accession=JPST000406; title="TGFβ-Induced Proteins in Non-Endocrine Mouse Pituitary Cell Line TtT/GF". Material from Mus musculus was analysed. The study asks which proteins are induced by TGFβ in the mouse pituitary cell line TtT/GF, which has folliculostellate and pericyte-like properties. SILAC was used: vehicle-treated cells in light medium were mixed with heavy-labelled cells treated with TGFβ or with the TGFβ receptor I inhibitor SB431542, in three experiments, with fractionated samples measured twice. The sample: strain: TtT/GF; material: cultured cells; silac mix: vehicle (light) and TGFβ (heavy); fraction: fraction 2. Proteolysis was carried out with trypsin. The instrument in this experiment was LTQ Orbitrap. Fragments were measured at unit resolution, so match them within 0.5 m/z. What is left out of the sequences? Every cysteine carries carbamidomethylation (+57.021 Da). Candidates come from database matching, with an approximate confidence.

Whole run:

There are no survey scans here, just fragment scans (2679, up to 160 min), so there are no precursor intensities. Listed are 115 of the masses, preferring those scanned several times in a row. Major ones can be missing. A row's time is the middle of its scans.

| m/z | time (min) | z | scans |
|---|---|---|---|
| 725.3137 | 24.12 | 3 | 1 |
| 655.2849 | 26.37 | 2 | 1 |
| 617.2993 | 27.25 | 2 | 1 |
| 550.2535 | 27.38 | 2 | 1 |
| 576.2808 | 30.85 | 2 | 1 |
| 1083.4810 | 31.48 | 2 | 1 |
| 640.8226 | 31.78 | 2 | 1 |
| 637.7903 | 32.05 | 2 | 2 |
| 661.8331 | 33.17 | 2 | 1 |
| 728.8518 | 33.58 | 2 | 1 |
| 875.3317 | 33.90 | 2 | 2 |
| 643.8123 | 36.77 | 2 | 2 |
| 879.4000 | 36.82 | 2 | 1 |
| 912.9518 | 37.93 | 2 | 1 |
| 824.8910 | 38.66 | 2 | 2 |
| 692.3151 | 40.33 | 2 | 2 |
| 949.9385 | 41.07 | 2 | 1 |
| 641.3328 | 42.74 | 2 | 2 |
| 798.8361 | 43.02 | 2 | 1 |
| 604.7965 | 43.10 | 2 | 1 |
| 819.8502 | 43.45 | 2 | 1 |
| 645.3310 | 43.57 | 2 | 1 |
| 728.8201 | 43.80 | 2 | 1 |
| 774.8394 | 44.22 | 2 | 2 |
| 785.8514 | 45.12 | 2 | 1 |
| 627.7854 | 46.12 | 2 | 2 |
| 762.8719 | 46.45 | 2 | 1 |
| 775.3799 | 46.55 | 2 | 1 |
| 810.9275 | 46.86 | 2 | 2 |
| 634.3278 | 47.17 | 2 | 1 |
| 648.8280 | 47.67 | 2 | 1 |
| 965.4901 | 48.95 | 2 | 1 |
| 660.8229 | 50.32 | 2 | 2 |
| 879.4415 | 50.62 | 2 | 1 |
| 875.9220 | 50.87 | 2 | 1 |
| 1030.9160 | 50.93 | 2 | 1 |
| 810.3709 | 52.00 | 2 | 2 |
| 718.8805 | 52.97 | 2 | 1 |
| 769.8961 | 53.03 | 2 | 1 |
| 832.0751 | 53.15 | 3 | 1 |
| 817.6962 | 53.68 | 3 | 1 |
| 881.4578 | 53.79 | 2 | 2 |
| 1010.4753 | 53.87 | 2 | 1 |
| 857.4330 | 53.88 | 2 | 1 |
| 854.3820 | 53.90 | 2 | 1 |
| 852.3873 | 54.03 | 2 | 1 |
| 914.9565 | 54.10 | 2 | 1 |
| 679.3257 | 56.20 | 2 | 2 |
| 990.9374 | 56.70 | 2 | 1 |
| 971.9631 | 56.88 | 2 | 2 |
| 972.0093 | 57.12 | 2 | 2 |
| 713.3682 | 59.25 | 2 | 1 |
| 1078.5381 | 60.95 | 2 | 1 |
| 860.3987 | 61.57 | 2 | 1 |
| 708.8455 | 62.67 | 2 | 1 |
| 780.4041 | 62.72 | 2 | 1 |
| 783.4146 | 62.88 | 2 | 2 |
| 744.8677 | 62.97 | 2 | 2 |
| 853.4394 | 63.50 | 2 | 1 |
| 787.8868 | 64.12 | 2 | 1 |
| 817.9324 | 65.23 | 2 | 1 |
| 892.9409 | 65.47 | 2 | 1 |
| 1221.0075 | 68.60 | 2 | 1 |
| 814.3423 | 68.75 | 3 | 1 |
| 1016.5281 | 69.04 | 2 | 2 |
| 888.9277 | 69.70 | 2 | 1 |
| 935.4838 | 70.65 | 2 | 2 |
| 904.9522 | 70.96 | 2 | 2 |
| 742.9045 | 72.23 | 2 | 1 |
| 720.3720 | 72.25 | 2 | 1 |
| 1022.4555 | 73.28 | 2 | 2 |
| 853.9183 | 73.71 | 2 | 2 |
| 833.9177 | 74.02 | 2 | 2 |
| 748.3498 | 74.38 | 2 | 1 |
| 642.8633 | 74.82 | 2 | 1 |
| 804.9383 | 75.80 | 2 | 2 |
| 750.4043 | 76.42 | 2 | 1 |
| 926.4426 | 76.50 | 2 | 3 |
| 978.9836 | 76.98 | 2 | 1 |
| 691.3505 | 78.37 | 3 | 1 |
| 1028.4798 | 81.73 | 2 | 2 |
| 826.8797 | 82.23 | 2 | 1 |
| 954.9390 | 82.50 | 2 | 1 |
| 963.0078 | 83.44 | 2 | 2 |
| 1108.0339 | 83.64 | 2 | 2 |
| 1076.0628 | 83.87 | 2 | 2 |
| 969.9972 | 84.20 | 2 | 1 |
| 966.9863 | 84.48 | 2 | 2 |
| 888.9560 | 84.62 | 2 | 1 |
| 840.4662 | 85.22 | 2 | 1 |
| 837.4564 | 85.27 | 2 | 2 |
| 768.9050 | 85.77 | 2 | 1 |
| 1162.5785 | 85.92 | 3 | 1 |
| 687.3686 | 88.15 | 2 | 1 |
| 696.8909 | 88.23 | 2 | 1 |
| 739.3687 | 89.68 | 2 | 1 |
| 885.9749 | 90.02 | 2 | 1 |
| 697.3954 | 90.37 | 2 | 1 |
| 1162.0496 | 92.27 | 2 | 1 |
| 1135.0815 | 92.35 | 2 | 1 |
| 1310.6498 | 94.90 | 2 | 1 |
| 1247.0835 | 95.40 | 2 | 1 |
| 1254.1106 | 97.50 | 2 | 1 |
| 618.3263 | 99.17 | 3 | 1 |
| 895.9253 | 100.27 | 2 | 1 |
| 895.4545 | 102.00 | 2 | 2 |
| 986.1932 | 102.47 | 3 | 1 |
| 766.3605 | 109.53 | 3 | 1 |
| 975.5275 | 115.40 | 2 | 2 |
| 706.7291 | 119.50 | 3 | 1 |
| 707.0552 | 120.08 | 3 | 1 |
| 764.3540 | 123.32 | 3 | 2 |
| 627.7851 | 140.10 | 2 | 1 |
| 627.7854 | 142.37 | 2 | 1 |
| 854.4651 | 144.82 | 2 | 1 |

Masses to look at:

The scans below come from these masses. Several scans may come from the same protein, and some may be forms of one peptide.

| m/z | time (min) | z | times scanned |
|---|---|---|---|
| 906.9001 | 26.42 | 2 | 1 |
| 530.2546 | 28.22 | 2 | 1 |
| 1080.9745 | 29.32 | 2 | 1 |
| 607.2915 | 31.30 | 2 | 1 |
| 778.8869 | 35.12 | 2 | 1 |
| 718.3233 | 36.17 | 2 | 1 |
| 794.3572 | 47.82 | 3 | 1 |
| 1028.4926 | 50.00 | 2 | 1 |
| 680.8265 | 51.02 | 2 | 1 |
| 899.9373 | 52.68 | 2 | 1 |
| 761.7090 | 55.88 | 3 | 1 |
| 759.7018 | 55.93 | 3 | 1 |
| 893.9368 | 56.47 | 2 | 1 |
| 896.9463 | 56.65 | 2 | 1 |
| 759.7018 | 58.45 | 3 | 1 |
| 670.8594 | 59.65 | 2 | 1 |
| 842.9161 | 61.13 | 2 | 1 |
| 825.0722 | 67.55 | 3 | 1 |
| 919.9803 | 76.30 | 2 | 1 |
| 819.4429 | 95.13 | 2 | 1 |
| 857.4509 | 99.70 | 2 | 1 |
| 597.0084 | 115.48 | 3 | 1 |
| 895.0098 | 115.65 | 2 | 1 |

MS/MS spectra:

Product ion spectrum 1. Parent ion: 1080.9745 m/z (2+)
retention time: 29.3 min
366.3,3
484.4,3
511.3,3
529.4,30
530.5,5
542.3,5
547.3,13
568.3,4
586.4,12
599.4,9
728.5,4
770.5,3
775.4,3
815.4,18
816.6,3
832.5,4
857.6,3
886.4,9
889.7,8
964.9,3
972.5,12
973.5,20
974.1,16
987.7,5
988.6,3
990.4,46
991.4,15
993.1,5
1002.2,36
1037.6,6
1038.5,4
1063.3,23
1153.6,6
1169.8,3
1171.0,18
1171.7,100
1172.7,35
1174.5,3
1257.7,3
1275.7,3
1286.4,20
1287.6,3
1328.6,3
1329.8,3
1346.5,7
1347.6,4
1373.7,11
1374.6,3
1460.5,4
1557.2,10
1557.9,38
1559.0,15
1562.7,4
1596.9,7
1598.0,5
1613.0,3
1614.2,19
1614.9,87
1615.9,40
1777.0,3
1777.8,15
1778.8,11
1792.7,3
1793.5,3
Peak identities: y5 at 599.4, y6 at 728.5, y7 at 815.4, y8 at 886.4, y9 at 987.7, y11 at 1171.7, y12 at 1286.4, y13 at 1373.7, y14 at 1460.5, y15 at 1557.9, y16 at 1614.9, y17 at 1777.8, y17++ at 889.7, y19++ at 973.5, y20++ at 1002.2, b6 at 547.3, b11 at 990.4, b13 at 1174.5, b14 at 1275.7, b15 at 1346.5, b17 at 1562.7, b19 at 1792.7, y11-H2O at 1153.6, y16-H2O at 1596.9, b5-H2O at 366.3, b6-H2O at 529.4, b9-H2O at 770.5, b10-H2O at 857.6, b11-H2O at 972.5, b14-H2O at 1257.7, b15-H2O at 1328.6, b7-H2O or y11++ at 586.4, b6-H2O isotope at 530.5, y7 isotope at 816.6, y9 isotope at 988.6, b11 isotope at 991.4, y11 isotope at 1172.7, y12 isotope at 1287.6, b15-H2O isotope at 1329.8, b15 isotope at 1347.6, y13 isotope at 1374.6, y15 isotope at 1559.0, y16-H2O isotope at 1598.0, y16 isotope at 1615.9, y17 isotope at 1778.8
ID: TGGPAYGPSSDPSTASETESEK[Label:13C(6)] (secure, 99%)
Source protein: RNA-binding protein FXR2 (Fxr2, Q9WVR4)

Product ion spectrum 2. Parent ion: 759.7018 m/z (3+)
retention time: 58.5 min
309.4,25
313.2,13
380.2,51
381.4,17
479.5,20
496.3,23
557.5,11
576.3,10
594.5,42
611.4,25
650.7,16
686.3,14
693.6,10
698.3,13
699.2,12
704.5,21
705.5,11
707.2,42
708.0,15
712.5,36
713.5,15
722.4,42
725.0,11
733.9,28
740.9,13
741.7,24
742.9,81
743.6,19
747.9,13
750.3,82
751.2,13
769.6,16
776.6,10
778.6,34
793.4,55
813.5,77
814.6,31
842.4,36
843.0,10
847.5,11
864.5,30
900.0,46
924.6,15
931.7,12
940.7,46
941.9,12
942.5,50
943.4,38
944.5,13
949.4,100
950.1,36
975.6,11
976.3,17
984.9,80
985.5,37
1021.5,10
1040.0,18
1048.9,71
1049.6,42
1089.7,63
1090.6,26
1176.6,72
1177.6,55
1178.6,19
Peak identities: y2 at 309.4, y3 at 380.2, y4 at 479.5, y5 at 594.5, y6 at 722.4, y7 at 793.4, b12++ at 650.7, b14++ at 742.9, b15++ at 778.6, b16++ at 842.4, b17++ at 900.0, b18++ at 949.4, b19++ at 984.9, b20++ at 1048.9, b14-H2O++ at 733.9, b15-H2O++ at 769.6, b20-H2O++ at 1040.0, b13++ or y13++ at 707.2, y8-NH3 or b8-NH3 at 847.5, y8 or b8 at 864.5, y3 isotope at 381.4
ID: ADR[Label:13C(6)]DESSPYAAMLAAQDVAQR[Label:13C(6)] (secure, 99%)
Source protein: Small ribosomal subunit protein uS11 (Rps14, P62264)

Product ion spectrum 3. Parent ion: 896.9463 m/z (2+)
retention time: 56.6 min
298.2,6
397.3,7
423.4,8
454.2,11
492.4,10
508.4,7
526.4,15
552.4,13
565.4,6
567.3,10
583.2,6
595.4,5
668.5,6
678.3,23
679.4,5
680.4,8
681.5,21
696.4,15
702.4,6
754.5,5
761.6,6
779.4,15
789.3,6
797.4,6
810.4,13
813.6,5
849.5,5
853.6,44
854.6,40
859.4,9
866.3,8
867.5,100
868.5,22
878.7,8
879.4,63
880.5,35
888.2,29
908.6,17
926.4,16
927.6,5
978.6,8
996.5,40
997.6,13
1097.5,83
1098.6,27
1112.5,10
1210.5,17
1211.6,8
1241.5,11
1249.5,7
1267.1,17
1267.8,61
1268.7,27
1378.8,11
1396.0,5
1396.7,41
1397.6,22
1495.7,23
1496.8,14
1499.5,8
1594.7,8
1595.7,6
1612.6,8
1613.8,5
Peak identities: y3 at 423.4, y4 at 552.4, y5 at 681.5, y6 at 810.4, y7 at 867.5, y8 at 996.5, y9 at 1097.5, y10 at 1210.5, y11 at 1267.8, y12 at 1396.7, y13 at 1495.7, b3 at 298.2, b4 at 397.3, b5 at 526.4, b6 at 583.2, b7 at 696.4, b8 at 797.4, b9 at 926.4, b11 at 1112.5, b12 at 1241.5, b14 at 1499.5, b15 at 1612.6, y7-H2O at 849.5, y8-H2O at 978.6, y11-H2O at 1249.5, y12-H2O at 1378.8, b5-H2O at 508.4, b6-H2O at 565.4, b7-H2O at 678.3, b8-H2O at 779.4, b9-H2O at 908.6, a7 at 668.5, prec-H2O++ at 888.2, b7-H2O isotope at 679.4, y7 isotope at 868.5, b9 isotope at 927.6, y8 isotope at 997.6, y9 isotope at 1098.6, y10 isotope at 1211.6, y11 isotope at 1268.7, y12 isotope at 1397.6, y13 isotope at 1496.8, b15 isotope at 1613.8
ID: TPVVEGLTEGEEEELR[Label:13C(6)] (secure, 99%)
Source protein: Tumor protein D54 (Tpd52l2, Q9CYZ2)

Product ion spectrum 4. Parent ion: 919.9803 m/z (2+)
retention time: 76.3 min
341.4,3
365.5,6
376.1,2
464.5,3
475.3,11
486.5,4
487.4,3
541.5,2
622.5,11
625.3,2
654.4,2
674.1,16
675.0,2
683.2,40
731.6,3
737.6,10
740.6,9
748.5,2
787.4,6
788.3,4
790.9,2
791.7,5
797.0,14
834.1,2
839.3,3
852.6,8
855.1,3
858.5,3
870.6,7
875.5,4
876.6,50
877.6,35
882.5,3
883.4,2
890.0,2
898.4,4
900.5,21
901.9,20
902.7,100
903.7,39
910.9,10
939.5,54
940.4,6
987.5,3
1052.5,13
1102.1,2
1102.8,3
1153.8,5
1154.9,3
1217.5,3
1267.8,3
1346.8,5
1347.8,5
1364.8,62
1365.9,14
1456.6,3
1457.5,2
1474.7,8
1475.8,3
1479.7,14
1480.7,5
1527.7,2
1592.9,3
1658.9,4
Peak identities: y3 at 365.5, y4 at 464.5, y6 at 622.5, y7 at 737.6, y8 at 852.6, y9 at 939.5, y10 at 1052.5, y11 at 1153.8, y12 at 1267.8, y13 at 1364.8, y13++ at 683.2, y14 at 1479.7, y14++ at 740.6, y15 at 1592.9, y15++ at 797.0, y16++ at 870.6, b4 at 475.3, b7 at 787.4, b8 at 900.5, b9 at 987.5, b11 at 1217.5, b14 at 1474.7, b16 at 1658.9, y13-H2O at 1346.8, y13-H2O++ at 674.1, b8-H2O at 882.5, b15-H2O at 1527.7, prec-H2O++ at 910.9, y9 isotope at 940.4, y11 isotope at 1154.9, y13 isotope at 1365.9, b14 isotope at 1475.8, y14 isotope at 1480.7
ID: VFLDPNTLSDDGTVALR[Label:13C(6)] (secure, 99%)
Source protein: Prolyl endopeptidase (Prep, Q9QUR6)

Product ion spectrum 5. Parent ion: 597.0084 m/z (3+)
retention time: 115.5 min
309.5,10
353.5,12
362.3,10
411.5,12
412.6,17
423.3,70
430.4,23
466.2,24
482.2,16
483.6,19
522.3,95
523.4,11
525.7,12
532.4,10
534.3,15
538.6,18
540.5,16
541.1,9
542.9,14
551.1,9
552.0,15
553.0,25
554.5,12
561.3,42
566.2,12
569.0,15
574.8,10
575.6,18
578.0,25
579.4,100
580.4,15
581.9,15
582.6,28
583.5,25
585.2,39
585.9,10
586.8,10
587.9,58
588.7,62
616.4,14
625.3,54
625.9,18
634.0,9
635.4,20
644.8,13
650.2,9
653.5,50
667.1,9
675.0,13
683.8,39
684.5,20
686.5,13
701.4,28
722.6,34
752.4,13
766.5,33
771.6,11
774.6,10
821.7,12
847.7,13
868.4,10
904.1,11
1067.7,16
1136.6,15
Peak identities: y3 at 423.3, y4 at 522.3, y5 at 635.4, y6 at 722.6, y7++ at 411.5, y9++ at 532.4, y11++ at 653.5, y13++ at 766.5, b9 at 1067.7, b9++ at 534.3, b10++ at 578.0, b12++ at 683.8, b5-H2O at 579.4, y7 or y14-H2O++ at 821.7, y4 isotope at 523.4, b5-H2O isotope at 580.4
ID: EQLLLEELVSLVNQR[Label:13C(6)] (secure, 99%)
Source protein: EH domain-binding protein 1-like protein 1 (Ehbp1l1, Q99MS7)

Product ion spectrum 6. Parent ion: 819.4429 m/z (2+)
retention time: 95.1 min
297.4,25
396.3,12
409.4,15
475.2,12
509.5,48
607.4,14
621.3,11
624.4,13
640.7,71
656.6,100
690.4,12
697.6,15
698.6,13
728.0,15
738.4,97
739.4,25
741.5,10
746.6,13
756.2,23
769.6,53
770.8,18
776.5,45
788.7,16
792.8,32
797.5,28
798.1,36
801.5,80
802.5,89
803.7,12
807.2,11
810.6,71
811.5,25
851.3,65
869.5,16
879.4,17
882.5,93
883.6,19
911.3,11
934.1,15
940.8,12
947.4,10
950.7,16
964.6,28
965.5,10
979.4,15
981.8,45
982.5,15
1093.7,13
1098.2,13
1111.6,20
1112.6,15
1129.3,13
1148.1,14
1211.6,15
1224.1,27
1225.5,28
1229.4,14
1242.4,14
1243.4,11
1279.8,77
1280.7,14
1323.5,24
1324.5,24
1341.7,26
Peak identities: y3 at 297.4, y4 at 396.3, y5 at 509.5, y6 at 656.6, y7 at 769.6, y8 at 882.5, y9 at 981.8, y12 at 1279.8, y12++ at 640.7, b8 at 869.5, b9 at 982.5, b12 at 1341.7, b7-H2O at 738.4, b9-H2O at 964.6, b10-H2O at 1111.6, prec-H2O++ at 810.6, y8 isotope at 883.6, b9-H2O isotope at 965.5, y12 isotope at 1280.7
ID: ENDPSNVLLFLVGSK[Label:13C(6)] (secure, 99%)
Source protein: Ras-related protein Rab-34 (Rab34, Q64008)

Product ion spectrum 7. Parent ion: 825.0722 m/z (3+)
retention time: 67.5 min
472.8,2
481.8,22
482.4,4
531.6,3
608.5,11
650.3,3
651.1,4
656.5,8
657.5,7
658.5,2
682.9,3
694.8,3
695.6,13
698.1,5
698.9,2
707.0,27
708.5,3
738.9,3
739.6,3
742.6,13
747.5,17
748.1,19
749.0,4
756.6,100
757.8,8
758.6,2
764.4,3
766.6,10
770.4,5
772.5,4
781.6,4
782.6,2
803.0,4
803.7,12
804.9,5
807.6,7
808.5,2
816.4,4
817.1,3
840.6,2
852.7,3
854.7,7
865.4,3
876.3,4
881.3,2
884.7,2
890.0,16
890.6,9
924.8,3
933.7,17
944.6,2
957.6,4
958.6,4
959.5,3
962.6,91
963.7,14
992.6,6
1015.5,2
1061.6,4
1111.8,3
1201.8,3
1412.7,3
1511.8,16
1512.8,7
Peak identities: y6 at 608.5, y7 at 695.6, y8 at 766.6, y10 at 962.6, y10++ at 481.8, y11++ at 531.6, y17++ at 852.7, b12 at 1412.7, b12++ at 707.0, b13 at 1511.8, b13++ at 756.6, b15++ at 854.7, b16++ at 890.0, b17++ at 933.7, b21++ at 1111.8, y10-H2O at 944.6, b13-H2O++ at 747.5, a6 at 742.6, y10 isotope at 963.7, b13 isotope at 1512.8
ID: FNEEHIPDSPFVVPVASPSGDAR[Label:13C(6)] (probable, 90%)
Source protein: Filamin-A (Flna, Q8BTM8)

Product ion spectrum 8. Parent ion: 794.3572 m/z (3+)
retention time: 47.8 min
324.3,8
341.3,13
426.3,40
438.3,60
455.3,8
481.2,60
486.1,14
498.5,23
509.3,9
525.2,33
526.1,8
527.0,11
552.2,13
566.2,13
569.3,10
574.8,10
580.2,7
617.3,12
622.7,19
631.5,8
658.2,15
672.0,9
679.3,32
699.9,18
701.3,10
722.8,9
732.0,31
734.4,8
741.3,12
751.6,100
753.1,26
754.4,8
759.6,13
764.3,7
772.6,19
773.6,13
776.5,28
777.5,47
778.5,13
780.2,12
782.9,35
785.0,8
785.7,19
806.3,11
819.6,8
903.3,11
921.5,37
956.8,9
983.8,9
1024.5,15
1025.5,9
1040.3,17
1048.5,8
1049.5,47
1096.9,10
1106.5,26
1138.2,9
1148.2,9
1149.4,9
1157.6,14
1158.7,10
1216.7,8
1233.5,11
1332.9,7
Peak identities: y7 at 806.3, y8 at 921.5, y9 at 1049.5, y9++ at 525.2, y10++ at 574.8, y13++ at 764.3, b12 at 1233.5, b12++ at 617.3, b13 at 1332.9, b6-NH3 at 509.3, b11-H2O++ at 527.0
ID: VANPSGNLTDTYVQDCGDGTYK[Label:13C(6)] (probable, 90%)
Source protein: Filamin-A (Flna, Q8BTM8)

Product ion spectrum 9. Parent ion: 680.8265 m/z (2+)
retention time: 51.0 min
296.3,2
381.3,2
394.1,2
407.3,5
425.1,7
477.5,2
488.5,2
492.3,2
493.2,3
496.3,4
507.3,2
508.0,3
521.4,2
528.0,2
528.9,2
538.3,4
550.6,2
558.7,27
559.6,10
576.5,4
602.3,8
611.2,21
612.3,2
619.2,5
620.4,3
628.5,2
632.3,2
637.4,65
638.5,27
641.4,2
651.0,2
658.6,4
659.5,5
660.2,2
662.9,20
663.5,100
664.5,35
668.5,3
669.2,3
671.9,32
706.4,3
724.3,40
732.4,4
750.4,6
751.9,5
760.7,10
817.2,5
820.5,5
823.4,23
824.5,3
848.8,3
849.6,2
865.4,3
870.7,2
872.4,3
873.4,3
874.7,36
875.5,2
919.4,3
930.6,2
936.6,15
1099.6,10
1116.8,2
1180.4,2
Peak identities: y2 at 296.3, y4 at 496.3, y5 at 611.2, y6 at 724.3, y7 at 823.4, y8 at 936.6, y9 at 1099.6, b3 at 425.1, b4 at 538.3, b5 at 637.4, b6 at 750.4, b7 at 865.4, b10 at 1180.4, y6-H2O at 706.4, y8-NH3 at 919.4, b3-H2O at 407.3, b6-H2O at 732.4, prec-H2O++ at 671.9, y5 isotope at 612.3, b5 isotope at 638.5, y7 isotope at 824.5
ID: CTYLVLDEADR[Label:13C(6)] (secure, 99%)
Source protein: Probable ATP-dependent RNA helicase DDX17 (Ddx17, Q501J6)

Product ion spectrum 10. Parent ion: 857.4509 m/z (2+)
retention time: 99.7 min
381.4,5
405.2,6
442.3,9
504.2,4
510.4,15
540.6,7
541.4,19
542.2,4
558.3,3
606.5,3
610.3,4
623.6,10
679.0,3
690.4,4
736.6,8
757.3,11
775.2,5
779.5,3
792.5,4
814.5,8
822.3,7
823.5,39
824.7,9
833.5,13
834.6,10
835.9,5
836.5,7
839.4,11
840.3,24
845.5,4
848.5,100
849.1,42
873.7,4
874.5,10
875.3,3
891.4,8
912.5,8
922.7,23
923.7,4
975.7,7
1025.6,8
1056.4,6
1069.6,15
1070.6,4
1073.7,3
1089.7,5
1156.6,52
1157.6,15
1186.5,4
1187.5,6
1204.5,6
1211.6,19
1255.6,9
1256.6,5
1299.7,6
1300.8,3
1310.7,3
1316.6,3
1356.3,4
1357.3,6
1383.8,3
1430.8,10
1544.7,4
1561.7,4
Peak identities: y3 at 381.4, y4 at 510.4, y5 at 623.6, y6 at 736.6, y7 at 823.5, y8 at 922.7, y9 at 1069.6, y10 at 1156.6, y11 at 1255.6, y12 at 1383.8, b5 at 558.3, b7 at 792.5, b8 at 891.4, b11 at 1204.5, b14 at 1561.7, b4-NH3 at 442.3, b5-NH3 at 541.4, b7-NH3 at 775.2, b8-NH3 at 874.5, b10-H2O at 1073.7, b11-H2O at 1186.5, b11-NH3 at 1187.5, b12-NH3 at 1316.6, b13-H2O at 1430.8, b14-NH3 at 1544.7, prec-H2O++ at 848.5, b5-NH3 isotope at 542.2, y7 isotope at 824.7, y8 isotope at 923.7, y9 isotope at 1070.6, y10 isotope at 1157.6, y11 isotope at 1256.6
ID: QSDQVSFVSLIEDLK[Label:13C(6)] (secure, 99%)
Source protein: Kinectin (Ktn1, Q61595)

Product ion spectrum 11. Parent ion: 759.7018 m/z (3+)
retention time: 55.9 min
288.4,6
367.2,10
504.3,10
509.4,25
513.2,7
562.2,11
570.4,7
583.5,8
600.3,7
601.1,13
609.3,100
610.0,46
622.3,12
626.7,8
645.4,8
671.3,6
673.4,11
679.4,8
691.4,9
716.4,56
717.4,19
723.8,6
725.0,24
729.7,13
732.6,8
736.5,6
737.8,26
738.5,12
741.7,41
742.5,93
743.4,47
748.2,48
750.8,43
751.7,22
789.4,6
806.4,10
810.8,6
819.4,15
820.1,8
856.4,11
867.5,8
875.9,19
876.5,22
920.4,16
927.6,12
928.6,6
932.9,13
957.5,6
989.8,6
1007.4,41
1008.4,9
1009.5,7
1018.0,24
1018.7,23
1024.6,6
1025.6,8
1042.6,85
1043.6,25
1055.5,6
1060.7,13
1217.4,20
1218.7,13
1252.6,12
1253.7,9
Peak identities: y5 at 562.2, y6 at 691.4, y7 at 806.4, y8 at 920.4, y9 at 1007.4, y9++ at 504.3, y11 at 1217.4, y11++ at 609.3, y14++ at 750.8, y15++ at 819.4, y16++ at 875.9, y17++ at 932.9, y18++ at 989.8, y19++ at 1018.0, b10 at 1060.7, b13++ at 679.4, b14++ at 736.5, y7-NH3 at 789.4, y11-H2O++ at 600.3, b5-H2O at 509.4, b8-H2O at 856.4, b10-H2O at 1042.6, b11-H2O++ at 570.4, b12-H2O at 1252.6, b6-H2O or y17+++ at 622.3, y9 isotope at 1008.4, b10-H2O isotope at 1043.6, b12-H2O isotope at 1253.7
ID: EIGNLLHPSVPISNDEDADNK (secure, 99%)
Source protein: Serine--tRNA ligase, cytoplasmic (Sars1, P26638)

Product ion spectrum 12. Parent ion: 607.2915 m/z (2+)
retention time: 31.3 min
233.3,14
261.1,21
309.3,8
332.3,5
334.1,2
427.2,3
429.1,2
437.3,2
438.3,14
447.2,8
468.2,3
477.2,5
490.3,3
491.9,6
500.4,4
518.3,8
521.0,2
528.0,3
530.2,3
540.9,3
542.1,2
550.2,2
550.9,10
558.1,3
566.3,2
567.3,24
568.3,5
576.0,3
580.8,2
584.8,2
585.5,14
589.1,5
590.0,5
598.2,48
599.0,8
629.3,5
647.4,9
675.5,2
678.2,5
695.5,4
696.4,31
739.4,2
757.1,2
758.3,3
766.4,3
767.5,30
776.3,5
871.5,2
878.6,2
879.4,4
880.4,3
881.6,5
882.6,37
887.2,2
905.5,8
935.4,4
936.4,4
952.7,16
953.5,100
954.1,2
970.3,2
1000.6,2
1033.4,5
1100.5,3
Peak identities: y2 at 309.3, y3 at 438.3, y4 at 567.3, y5 at 696.4, y6 at 767.5, y7 at 882.6, y8 at 953.5, y9 at 1100.5, y9++ at 550.9, b2 at 261.1, b3 at 332.3, b4 at 447.2, b5 at 518.3, b6 at 647.4, b7 at 776.3, b8 at 905.5, b9 at 1033.4, y8-H2O at 935.4, b5-H2O at 500.4, b6-H2O at 629.3, a2 at 233.3, prec-H2O++ at 598.2, y4 isotope at 568.3
ID: LFADAEEEQR[Label:13C(6)] (secure, 99%)
Source protein: Vesicle-fusing ATPase (Nsf, P46460)

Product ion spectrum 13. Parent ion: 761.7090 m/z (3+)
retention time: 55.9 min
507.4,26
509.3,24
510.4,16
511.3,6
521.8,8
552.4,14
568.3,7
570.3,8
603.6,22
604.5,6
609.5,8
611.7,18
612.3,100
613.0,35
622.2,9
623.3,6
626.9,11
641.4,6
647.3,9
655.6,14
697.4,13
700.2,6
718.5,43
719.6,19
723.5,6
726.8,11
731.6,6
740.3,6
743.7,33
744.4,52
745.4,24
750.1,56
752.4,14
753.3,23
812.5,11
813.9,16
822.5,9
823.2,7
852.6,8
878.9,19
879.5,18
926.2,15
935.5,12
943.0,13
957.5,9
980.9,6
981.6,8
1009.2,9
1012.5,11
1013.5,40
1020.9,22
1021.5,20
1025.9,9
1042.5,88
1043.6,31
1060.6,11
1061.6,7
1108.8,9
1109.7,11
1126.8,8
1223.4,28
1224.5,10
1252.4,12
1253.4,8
Against scan 11, this peptide measures about 6.02 Da heavier. Recurring here: scan 11's b10. Shifted by that mass, divided by the ion's charge: that scan's y5 to 568.3, y6 to 697.4, y8 to 926.2, y9 to 1013.5, y9++ to 507.4.
Peak identities: y5 at 568.3, y6 at 697.4, y8 at 926.2, y9 at 1013.5, y9++ at 507.4, y11 at 1223.4, y11++ at 612.3, y15++ at 822.5, y16++ at 878.9, y17++ at 935.5, y19++ at 1020.9, b10 at 1060.6, b19++ at 1009.2, b10-H2O at 1042.5, b10-H2O++ at 521.8, b11-H2O++ at 570.3, b12-H2O++ at 626.9, b10-H2O isotope at 1043.6, b10 isotope at 1061.6, y11 isotope at 1224.5
ID: EIGNLLHPSVPISNDEDADNK[Label:13C(6)] (secure, 99%)
Source protein: Serine--tRNA ligase, cytoplasmic (Sars1, P26638)

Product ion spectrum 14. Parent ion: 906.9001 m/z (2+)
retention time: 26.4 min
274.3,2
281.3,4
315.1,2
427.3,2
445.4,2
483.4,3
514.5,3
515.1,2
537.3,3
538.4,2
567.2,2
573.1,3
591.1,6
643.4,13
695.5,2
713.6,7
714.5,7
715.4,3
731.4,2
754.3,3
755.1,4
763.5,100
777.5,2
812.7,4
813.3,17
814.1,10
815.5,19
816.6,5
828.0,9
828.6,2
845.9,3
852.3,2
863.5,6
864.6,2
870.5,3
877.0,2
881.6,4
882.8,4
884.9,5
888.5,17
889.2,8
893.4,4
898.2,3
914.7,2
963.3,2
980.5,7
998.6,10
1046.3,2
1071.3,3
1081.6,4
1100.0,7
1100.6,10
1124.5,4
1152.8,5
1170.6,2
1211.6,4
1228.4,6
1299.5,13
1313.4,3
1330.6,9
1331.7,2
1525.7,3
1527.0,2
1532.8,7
Peak identities: y2 at 281.3, y4 at 483.4, y5 at 643.4, y6 at 714.5, y7 at 815.5, y8 at 914.7, y10 at 1100.6, y12 at 1299.5, y14 at 1525.7, y14++ at 763.5, y15++ at 828.0, b5 at 514.5, b7 at 713.6, b10 at 998.6, b12 at 1170.6, b13 at 1330.6, b15 at 1532.8, y11-NH3 at 1211.6, b6-H2O at 567.2, b7-H2O at 695.5, b9-H2O at 881.6, b10-H2O at 980.5, b11-H2O at 1081.6, prec-H2O++ at 898.2, y6 isotope at 715.4, y7 isotope at 816.6, b13 isotope at 1331.7
ID: ASEPEAQGEVTACSDQK[Label:13C(6)] (secure, 99%)
Source protein: ATP-dependent RNA helicase DDX24 (Ddx24, Q9ESV0)

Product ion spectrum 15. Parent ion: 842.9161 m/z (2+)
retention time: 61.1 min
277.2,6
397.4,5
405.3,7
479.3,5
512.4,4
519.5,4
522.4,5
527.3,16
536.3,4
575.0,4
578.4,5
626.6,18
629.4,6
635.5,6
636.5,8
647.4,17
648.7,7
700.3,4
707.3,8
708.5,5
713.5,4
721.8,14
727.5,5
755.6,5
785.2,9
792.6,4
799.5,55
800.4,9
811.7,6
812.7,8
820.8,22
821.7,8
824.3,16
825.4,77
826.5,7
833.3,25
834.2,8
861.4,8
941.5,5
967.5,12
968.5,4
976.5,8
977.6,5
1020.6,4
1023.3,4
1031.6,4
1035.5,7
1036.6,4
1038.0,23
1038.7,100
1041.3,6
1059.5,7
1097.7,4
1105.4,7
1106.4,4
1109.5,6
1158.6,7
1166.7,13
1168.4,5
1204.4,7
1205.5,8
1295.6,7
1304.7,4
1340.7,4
Peak identities: y4 at 527.3, y5 at 626.6, y7 at 812.7, y8 at 941.5, y9 at 1038.7, y10 at 1166.7, y11 at 1295.6, y12++ at 721.8, b4 at 519.5, b5 at 647.4, b9 at 1059.5, b10 at 1158.6, y9-H2O at 1020.6, b5-H2O at 629.4, b6-NH3 at 727.5, a9 at 1031.6
ID: EIFEQPESVVNTMR[Label:13C(6)] (secure, 99%)
Source protein: Glutamine--fructose-6-phosphate aminotransferase [isomerizing] 1 (Gfpt1, P47856)

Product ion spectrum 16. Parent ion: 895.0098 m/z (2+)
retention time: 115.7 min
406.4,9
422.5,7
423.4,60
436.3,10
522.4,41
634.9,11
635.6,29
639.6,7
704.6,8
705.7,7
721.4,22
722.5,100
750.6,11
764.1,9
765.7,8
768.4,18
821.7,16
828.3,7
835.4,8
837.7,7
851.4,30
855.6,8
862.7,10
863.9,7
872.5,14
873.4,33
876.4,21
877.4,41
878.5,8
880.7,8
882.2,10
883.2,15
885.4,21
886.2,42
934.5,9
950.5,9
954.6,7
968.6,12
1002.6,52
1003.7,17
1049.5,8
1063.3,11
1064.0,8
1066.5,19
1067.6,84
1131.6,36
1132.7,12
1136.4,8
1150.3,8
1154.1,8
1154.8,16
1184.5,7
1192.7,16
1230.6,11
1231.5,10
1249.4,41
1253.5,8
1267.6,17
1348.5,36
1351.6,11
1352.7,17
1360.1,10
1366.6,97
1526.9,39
Same neutral mass as scan 5, at another charge and at about the same time. Shared peaks include scan 5's b9, y3, y4, y5 and y6.
Peak identities: y3 at 423.4, y4 at 522.4, y5 at 635.6, y6 at 722.5, y7 at 821.7, y8 at 934.5, y10 at 1192.7, b7 at 855.6, b8 at 968.6, b9 at 1067.6, b10 at 1154.8, b11 at 1267.6, y6-H2O at 704.6, b7-H2O at 837.7, b8-H2O at 950.5, b9-H2O at 1049.5, prec-H2O++ at 886.2
ID: EQLLLEELVSLVNQR[Label:13C(6)] (secure, 99%)
Source protein: EH domain-binding protein 1-like protein 1 (Ehbp1l1, Q99MS7)

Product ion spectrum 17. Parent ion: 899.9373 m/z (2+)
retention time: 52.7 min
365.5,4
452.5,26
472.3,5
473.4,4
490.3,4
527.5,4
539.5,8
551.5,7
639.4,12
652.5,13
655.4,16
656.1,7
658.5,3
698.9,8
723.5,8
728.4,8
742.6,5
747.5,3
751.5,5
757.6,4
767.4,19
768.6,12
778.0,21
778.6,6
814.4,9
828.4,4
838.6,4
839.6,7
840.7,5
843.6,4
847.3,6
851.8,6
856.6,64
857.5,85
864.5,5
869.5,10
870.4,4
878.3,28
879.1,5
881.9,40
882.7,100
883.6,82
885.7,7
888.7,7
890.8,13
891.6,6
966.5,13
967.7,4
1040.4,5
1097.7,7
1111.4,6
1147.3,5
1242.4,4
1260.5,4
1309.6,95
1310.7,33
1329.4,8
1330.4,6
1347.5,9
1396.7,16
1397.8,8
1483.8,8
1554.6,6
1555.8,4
Peak identities: y3 at 365.5, y4 at 452.5, y5 at 551.5, y6 at 652.5, y7 at 723.5, y8 at 851.8, y9 at 966.5, y10 at 1097.7, y12 at 1309.6, y12++ at 655.4, y13 at 1396.7, y13++ at 698.9, y14 at 1483.8, y14++ at 742.6, y15++ at 778.0, y16++ at 843.6, b5 at 490.3, b13 at 1347.5, b5-H2O at 472.3, prec-H2O++ at 890.8, y9 isotope at 967.7, y12 isotope at 1310.7, y13 isotope at 1397.8
ID: IMASSPDMDQATVSALR[Label:13C(6)] (secure, 99%)
Source protein: Pyrroline-5-carboxylate reductase 1, mitochondrial (Pycr1, Q922W5)

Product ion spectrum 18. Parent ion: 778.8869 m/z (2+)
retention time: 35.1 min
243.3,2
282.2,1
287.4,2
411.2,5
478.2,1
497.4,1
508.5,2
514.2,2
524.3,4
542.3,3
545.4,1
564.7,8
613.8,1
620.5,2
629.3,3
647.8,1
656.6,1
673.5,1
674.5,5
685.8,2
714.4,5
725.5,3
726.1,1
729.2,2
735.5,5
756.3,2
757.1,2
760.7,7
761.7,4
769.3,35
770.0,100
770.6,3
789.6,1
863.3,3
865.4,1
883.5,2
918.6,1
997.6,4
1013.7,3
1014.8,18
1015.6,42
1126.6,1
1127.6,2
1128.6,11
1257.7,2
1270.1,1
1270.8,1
Peak identities: y4 at 545.4, y5 at 674.5, y8 at 1015.6, y9 at 1128.6, y10 at 1257.7, y12++ at 714.4, b5 at 542.3, b8 at 883.5, y8-H2O at 997.6, y10-H2O++ at 620.5, b4-H2O at 411.2, b5-H2O at 524.3, a5 at 514.2, prec-H2O++ at 770.0
ID: EGLELPEDEEEK[Label:13C(6)]K[Label:13C(6)] (secure, 99%)
Source protein: Heat shock protein HSP 90-beta (Hsp90ab1, P11499) (or a close relative)

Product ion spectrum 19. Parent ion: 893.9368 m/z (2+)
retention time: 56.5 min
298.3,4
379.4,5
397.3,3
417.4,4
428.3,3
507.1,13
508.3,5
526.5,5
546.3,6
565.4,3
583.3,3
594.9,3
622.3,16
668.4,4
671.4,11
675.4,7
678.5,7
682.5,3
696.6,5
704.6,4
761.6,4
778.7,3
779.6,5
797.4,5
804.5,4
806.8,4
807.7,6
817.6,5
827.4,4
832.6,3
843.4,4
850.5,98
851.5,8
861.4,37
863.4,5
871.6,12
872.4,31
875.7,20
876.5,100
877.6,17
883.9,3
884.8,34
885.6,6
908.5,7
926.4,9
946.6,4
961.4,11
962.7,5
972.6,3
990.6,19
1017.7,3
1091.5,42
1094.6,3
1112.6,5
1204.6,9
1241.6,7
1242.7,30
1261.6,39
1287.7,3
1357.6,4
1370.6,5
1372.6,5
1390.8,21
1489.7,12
Compared with scan 3, this peptide measures about 6.02 Da lighter. Shared peaks include scan 3's b4, b5, b6, b7, b8, b9, b11 and b12. Moved by the same mass: scan 3's y3 to 417.4, y4 to 546.3, y5 to 675.4, y6 to 804.5, y7 to 861.4.
Peak identities: y3 at 417.4, y4 at 546.3, y5 at 675.4, y6 at 804.5, y7 at 861.4, y8 at 990.6, y9 at 1091.5, y10 at 1204.6, y11 at 1261.6, y12 at 1390.8, y13 at 1489.7, b3 at 298.3, b4 at 397.3, b5 at 526.5, b6 at 583.3, b7 at 696.6, b8 at 797.4, b9 at 926.4, b11 at 1112.6, b12 at 1241.6, b13 at 1370.6, y8-H2O at 972.6, y11-H2O++ at 622.3, y12-H2O at 1372.6, b4-H2O at 379.4, b6-H2O at 565.4, b7-H2O at 678.5, b8-H2O at 779.6, b9-H2O at 908.5, b11-H2O at 1094.6, a7 at 668.4, prec-H2O++ at 884.8
ID: TPVVEGLTEGEEEELR (secure, 99%)
Source protein: Tumor protein D54 (Tpd52l2, Q9CYZ2)

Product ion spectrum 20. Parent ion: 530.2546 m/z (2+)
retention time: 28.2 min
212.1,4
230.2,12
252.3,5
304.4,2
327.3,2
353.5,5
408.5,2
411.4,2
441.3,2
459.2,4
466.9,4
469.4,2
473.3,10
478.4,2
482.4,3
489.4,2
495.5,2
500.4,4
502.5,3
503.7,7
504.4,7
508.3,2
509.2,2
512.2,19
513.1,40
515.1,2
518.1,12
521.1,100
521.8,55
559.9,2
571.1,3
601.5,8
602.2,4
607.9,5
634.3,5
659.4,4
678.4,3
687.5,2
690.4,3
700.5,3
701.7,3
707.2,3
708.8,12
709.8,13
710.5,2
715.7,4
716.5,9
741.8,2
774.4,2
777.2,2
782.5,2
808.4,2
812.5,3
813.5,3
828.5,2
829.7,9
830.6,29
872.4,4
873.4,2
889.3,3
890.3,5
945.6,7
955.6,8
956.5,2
Peak identities: y2 at 252.3, y3 at 353.5, y4 at 500.4, y5 at 601.5, y6 at 716.5, y7 at 830.6, y8 at 945.6, y8++ at 473.3, b2 at 230.2, b4 at 459.2, b7 at 808.4, y4-H2O at 482.4, y7-H2O at 812.5, b2-H2O at 212.1, b3-NH3 at 327.3, b4-H2O at 441.3, b6-NH3 at 690.4, prec-H2O++ at 521.1
ID: NDNDTFTVK[Label:13C(6)] (secure, 99%)
Source protein: Filamin-A (Flna, Q8BTM8) (or a close relative)

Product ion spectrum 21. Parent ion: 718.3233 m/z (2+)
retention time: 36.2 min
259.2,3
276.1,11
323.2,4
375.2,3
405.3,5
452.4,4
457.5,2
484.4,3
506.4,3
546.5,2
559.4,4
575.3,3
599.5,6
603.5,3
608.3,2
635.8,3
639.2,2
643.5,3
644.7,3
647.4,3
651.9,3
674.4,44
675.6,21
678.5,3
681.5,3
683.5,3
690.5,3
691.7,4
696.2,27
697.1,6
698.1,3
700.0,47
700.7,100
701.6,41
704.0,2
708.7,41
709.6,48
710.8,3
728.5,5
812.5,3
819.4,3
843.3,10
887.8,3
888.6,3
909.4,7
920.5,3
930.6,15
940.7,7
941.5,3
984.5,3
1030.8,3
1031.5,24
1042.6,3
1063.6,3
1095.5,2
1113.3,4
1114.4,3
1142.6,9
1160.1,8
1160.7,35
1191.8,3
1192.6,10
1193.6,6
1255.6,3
Peak identities: y3 at 323.2, y4 at 452.4, y5 at 599.5, y6 at 728.5, y7 at 843.3, y8 at 930.6, y9 at 1031.5, y10 at 1160.7, b2 at 276.1, b3 at 405.3, b4 at 506.4, b8 at 984.5, b11 at 1255.6, y10-H2O at 1142.6, b2-NH3 at 259.2, b5-H2O at 575.3, b6-H2O at 690.5, b7-H2O at 819.4, b9-H2O at 1095.5, prec-H2O++ at 709.6
ID: FQETSDEFEAAR[Label:13C(6)] (secure, 99%)
Source protein: Structural maintenance of chromosomes protein 1A (Smc1a, Q9CU62)

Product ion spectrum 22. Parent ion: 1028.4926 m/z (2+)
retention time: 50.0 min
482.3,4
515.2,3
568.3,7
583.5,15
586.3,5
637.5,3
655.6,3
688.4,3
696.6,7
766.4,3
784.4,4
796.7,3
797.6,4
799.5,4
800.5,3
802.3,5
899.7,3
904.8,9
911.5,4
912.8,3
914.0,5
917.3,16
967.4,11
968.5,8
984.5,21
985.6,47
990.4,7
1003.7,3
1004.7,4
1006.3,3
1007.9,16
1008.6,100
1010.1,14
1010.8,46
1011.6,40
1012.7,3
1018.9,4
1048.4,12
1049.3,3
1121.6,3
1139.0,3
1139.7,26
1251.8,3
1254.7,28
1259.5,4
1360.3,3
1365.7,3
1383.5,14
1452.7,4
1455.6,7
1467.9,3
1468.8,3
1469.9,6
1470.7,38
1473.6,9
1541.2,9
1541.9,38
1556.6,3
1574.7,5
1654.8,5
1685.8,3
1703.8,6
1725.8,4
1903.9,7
Peak identities: y4 at 482.3, y5 at 583.5, y6 at 696.6, y7 at 797.6, y8 at 911.5, y9 at 1008.6, y10 at 1139.7, y11 at 1254.7, y12 at 1383.5, y13 at 1470.7, y14 at 1541.9, y15 at 1654.8, y16 at 1725.8, y17++ at 914.0, b5 at 515.2, b6 at 586.3, b8 at 802.3, b9 at 917.3, b10 at 1048.4, b12 at 1259.5, b14 at 1473.6, b15 at 1574.7, b16 at 1703.8, b18 at 1903.9, y9-H2O at 990.4, y10-H2O at 1121.6, y12-H2O at 1365.7, y13-H2O at 1452.7, y17-H2O++ at 904.8, b6-H2O at 568.3, b8-H2O at 784.4, b14-H2O at 1455.6, b16-H2O at 1685.8, b10 isotope at 1049.3
ID: TQTAIASEDMPNTLTEAEK[Label:13C(6)] (secure, 99%)
Source protein: Spectrin beta chain, non-erythrocytic 1 (Sptbn1, Q62261)

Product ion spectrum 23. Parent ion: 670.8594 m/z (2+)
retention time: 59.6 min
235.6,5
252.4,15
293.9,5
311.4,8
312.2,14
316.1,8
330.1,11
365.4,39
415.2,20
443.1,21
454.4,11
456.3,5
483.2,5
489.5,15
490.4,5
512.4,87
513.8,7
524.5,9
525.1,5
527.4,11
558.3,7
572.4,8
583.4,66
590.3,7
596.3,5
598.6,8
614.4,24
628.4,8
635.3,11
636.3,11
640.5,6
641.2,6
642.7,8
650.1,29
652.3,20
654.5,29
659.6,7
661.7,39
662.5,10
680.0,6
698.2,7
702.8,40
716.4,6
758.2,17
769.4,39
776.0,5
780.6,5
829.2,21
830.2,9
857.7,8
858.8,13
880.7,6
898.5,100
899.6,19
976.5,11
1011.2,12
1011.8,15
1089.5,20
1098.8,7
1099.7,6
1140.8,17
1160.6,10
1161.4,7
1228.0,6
Peak identities: y2 at 252.4, y3 at 365.4, y4 at 512.4, y5 at 583.4, y6 at 654.5, y7 at 769.4, y8 at 898.5, y10 at 1140.8, y11++ at 614.4, b3 at 330.1, b4 at 443.1, b5 at 572.4, b7 at 758.2, b8 at 829.2, b9 at 976.5, b10 at 1089.5, b11 at 1160.6, y8-H2O at 880.7, b3-H2O at 312.2, a4 at 415.2, prec-H2O++ at 661.7, b8 isotope at 830.2, y8 isotope at 899.6
ID: ISEIEDAAFLAR[Label:13C(6)] (secure, 99%)
Source protein: Erlin-1 (Erlin1, Q91X78) (or a close relative)

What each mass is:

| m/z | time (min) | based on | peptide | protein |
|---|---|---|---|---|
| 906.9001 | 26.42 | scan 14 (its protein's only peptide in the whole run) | ASEPEAQGEVTACSDQK[Label:13C(6)] | Ddx24 (rests on one peptide) |
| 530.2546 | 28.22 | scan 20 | NDNDTFTVK[Label:13C(6)] | Flna (or a close relative) |
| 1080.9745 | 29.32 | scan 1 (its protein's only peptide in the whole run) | TGGPAYGPSSDPSTASETESEK[Label:13C(6)] | Fxr2 (rests on one peptide) |
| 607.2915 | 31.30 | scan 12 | LFADAEEEQR[Label:13C(6)] | Nsf |
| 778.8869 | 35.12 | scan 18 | EGLELPEDEEEK[Label:13C(6)]K[Label:13C(6)] | Hsp90ab1 (or a close relative) |
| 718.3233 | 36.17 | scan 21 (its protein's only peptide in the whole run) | FQETSDEFEAAR[Label:13C(6)] | Smc1a (rests on one peptide) |
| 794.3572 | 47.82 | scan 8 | VANPSGNLTDTYVQDCGDGTYK[Label:13C(6)] | Flna |
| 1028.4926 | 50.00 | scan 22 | TQTAIASEDMPNTLTEAEK[Label:13C(6)] | Sptbn1 |
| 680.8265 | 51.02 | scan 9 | CTYLVLDEADR[Label:13C(6)] | Ddx17 |
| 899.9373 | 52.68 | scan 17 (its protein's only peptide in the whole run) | IMASSPDMDQATVSALR[Label:13C(6)] | Pycr1 (rests on one peptide) |
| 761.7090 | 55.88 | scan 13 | EIGNLLHPSVPISNDEDADNK[Label:13C(6)] | Sars1 |
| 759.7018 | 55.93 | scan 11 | EIGNLLHPSVPISNDEDADNK | Sars1 |
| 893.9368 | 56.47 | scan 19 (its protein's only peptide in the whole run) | TPVVEGLTEGEEEELR | Tpd52l2 (rests on one peptide) |
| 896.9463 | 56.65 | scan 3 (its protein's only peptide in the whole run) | TPVVEGLTEGEEEELR[Label:13C(6)] | Tpd52l2 (rests on one peptide) |
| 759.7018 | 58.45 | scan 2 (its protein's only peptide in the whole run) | ADR[Label:13C(6)]DESSPYAAMLAAQDVAQR[Label:13C(6)] | Rps14 (rests on one peptide) |
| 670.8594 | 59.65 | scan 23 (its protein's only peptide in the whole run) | ISEIEDAAFLAR[Label:13C(6)] | Erlin1 (or a close relative) (rests on one peptide) |
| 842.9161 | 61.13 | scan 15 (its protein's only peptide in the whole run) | EIFEQPESVVNTMR[Label:13C(6)] | Gfpt1 (rests on one peptide) |
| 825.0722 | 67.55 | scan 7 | FNEEHIPDSPFVVPVASPSGDAR[Label:13C(6)] | Flna |
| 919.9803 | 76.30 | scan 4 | VFLDPNTLSDDGTVALR[Label:13C(6)] | Prep |
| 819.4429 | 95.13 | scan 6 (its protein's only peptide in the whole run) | ENDPSNVLLFLVGSK[Label:13C(6)] | Rab34 (rests on one peptide) |
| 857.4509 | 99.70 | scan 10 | QSDQVSFVSLIEDLK[Label:13C(6)] | Ktn1 |
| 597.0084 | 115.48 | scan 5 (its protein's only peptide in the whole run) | EQLLLEELVSLVNQR[Label:13C(6)] | Ehbp1l1 (rests on one peptide) |
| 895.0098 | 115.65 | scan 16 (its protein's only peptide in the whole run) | EQLLLEELVSLVNQR[Label:13C(6)] | Ehbp1l1 (rests on one peptide) |

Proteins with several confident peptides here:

- Scans 7, 8 and 20: 3 peptides of Filamin-A (Flna, Q8BTM8). These scans cover residues 829-837, 1297-1318 and 2311-2333 of its 2647 residues. 1 of the peptides could also come from a close relative.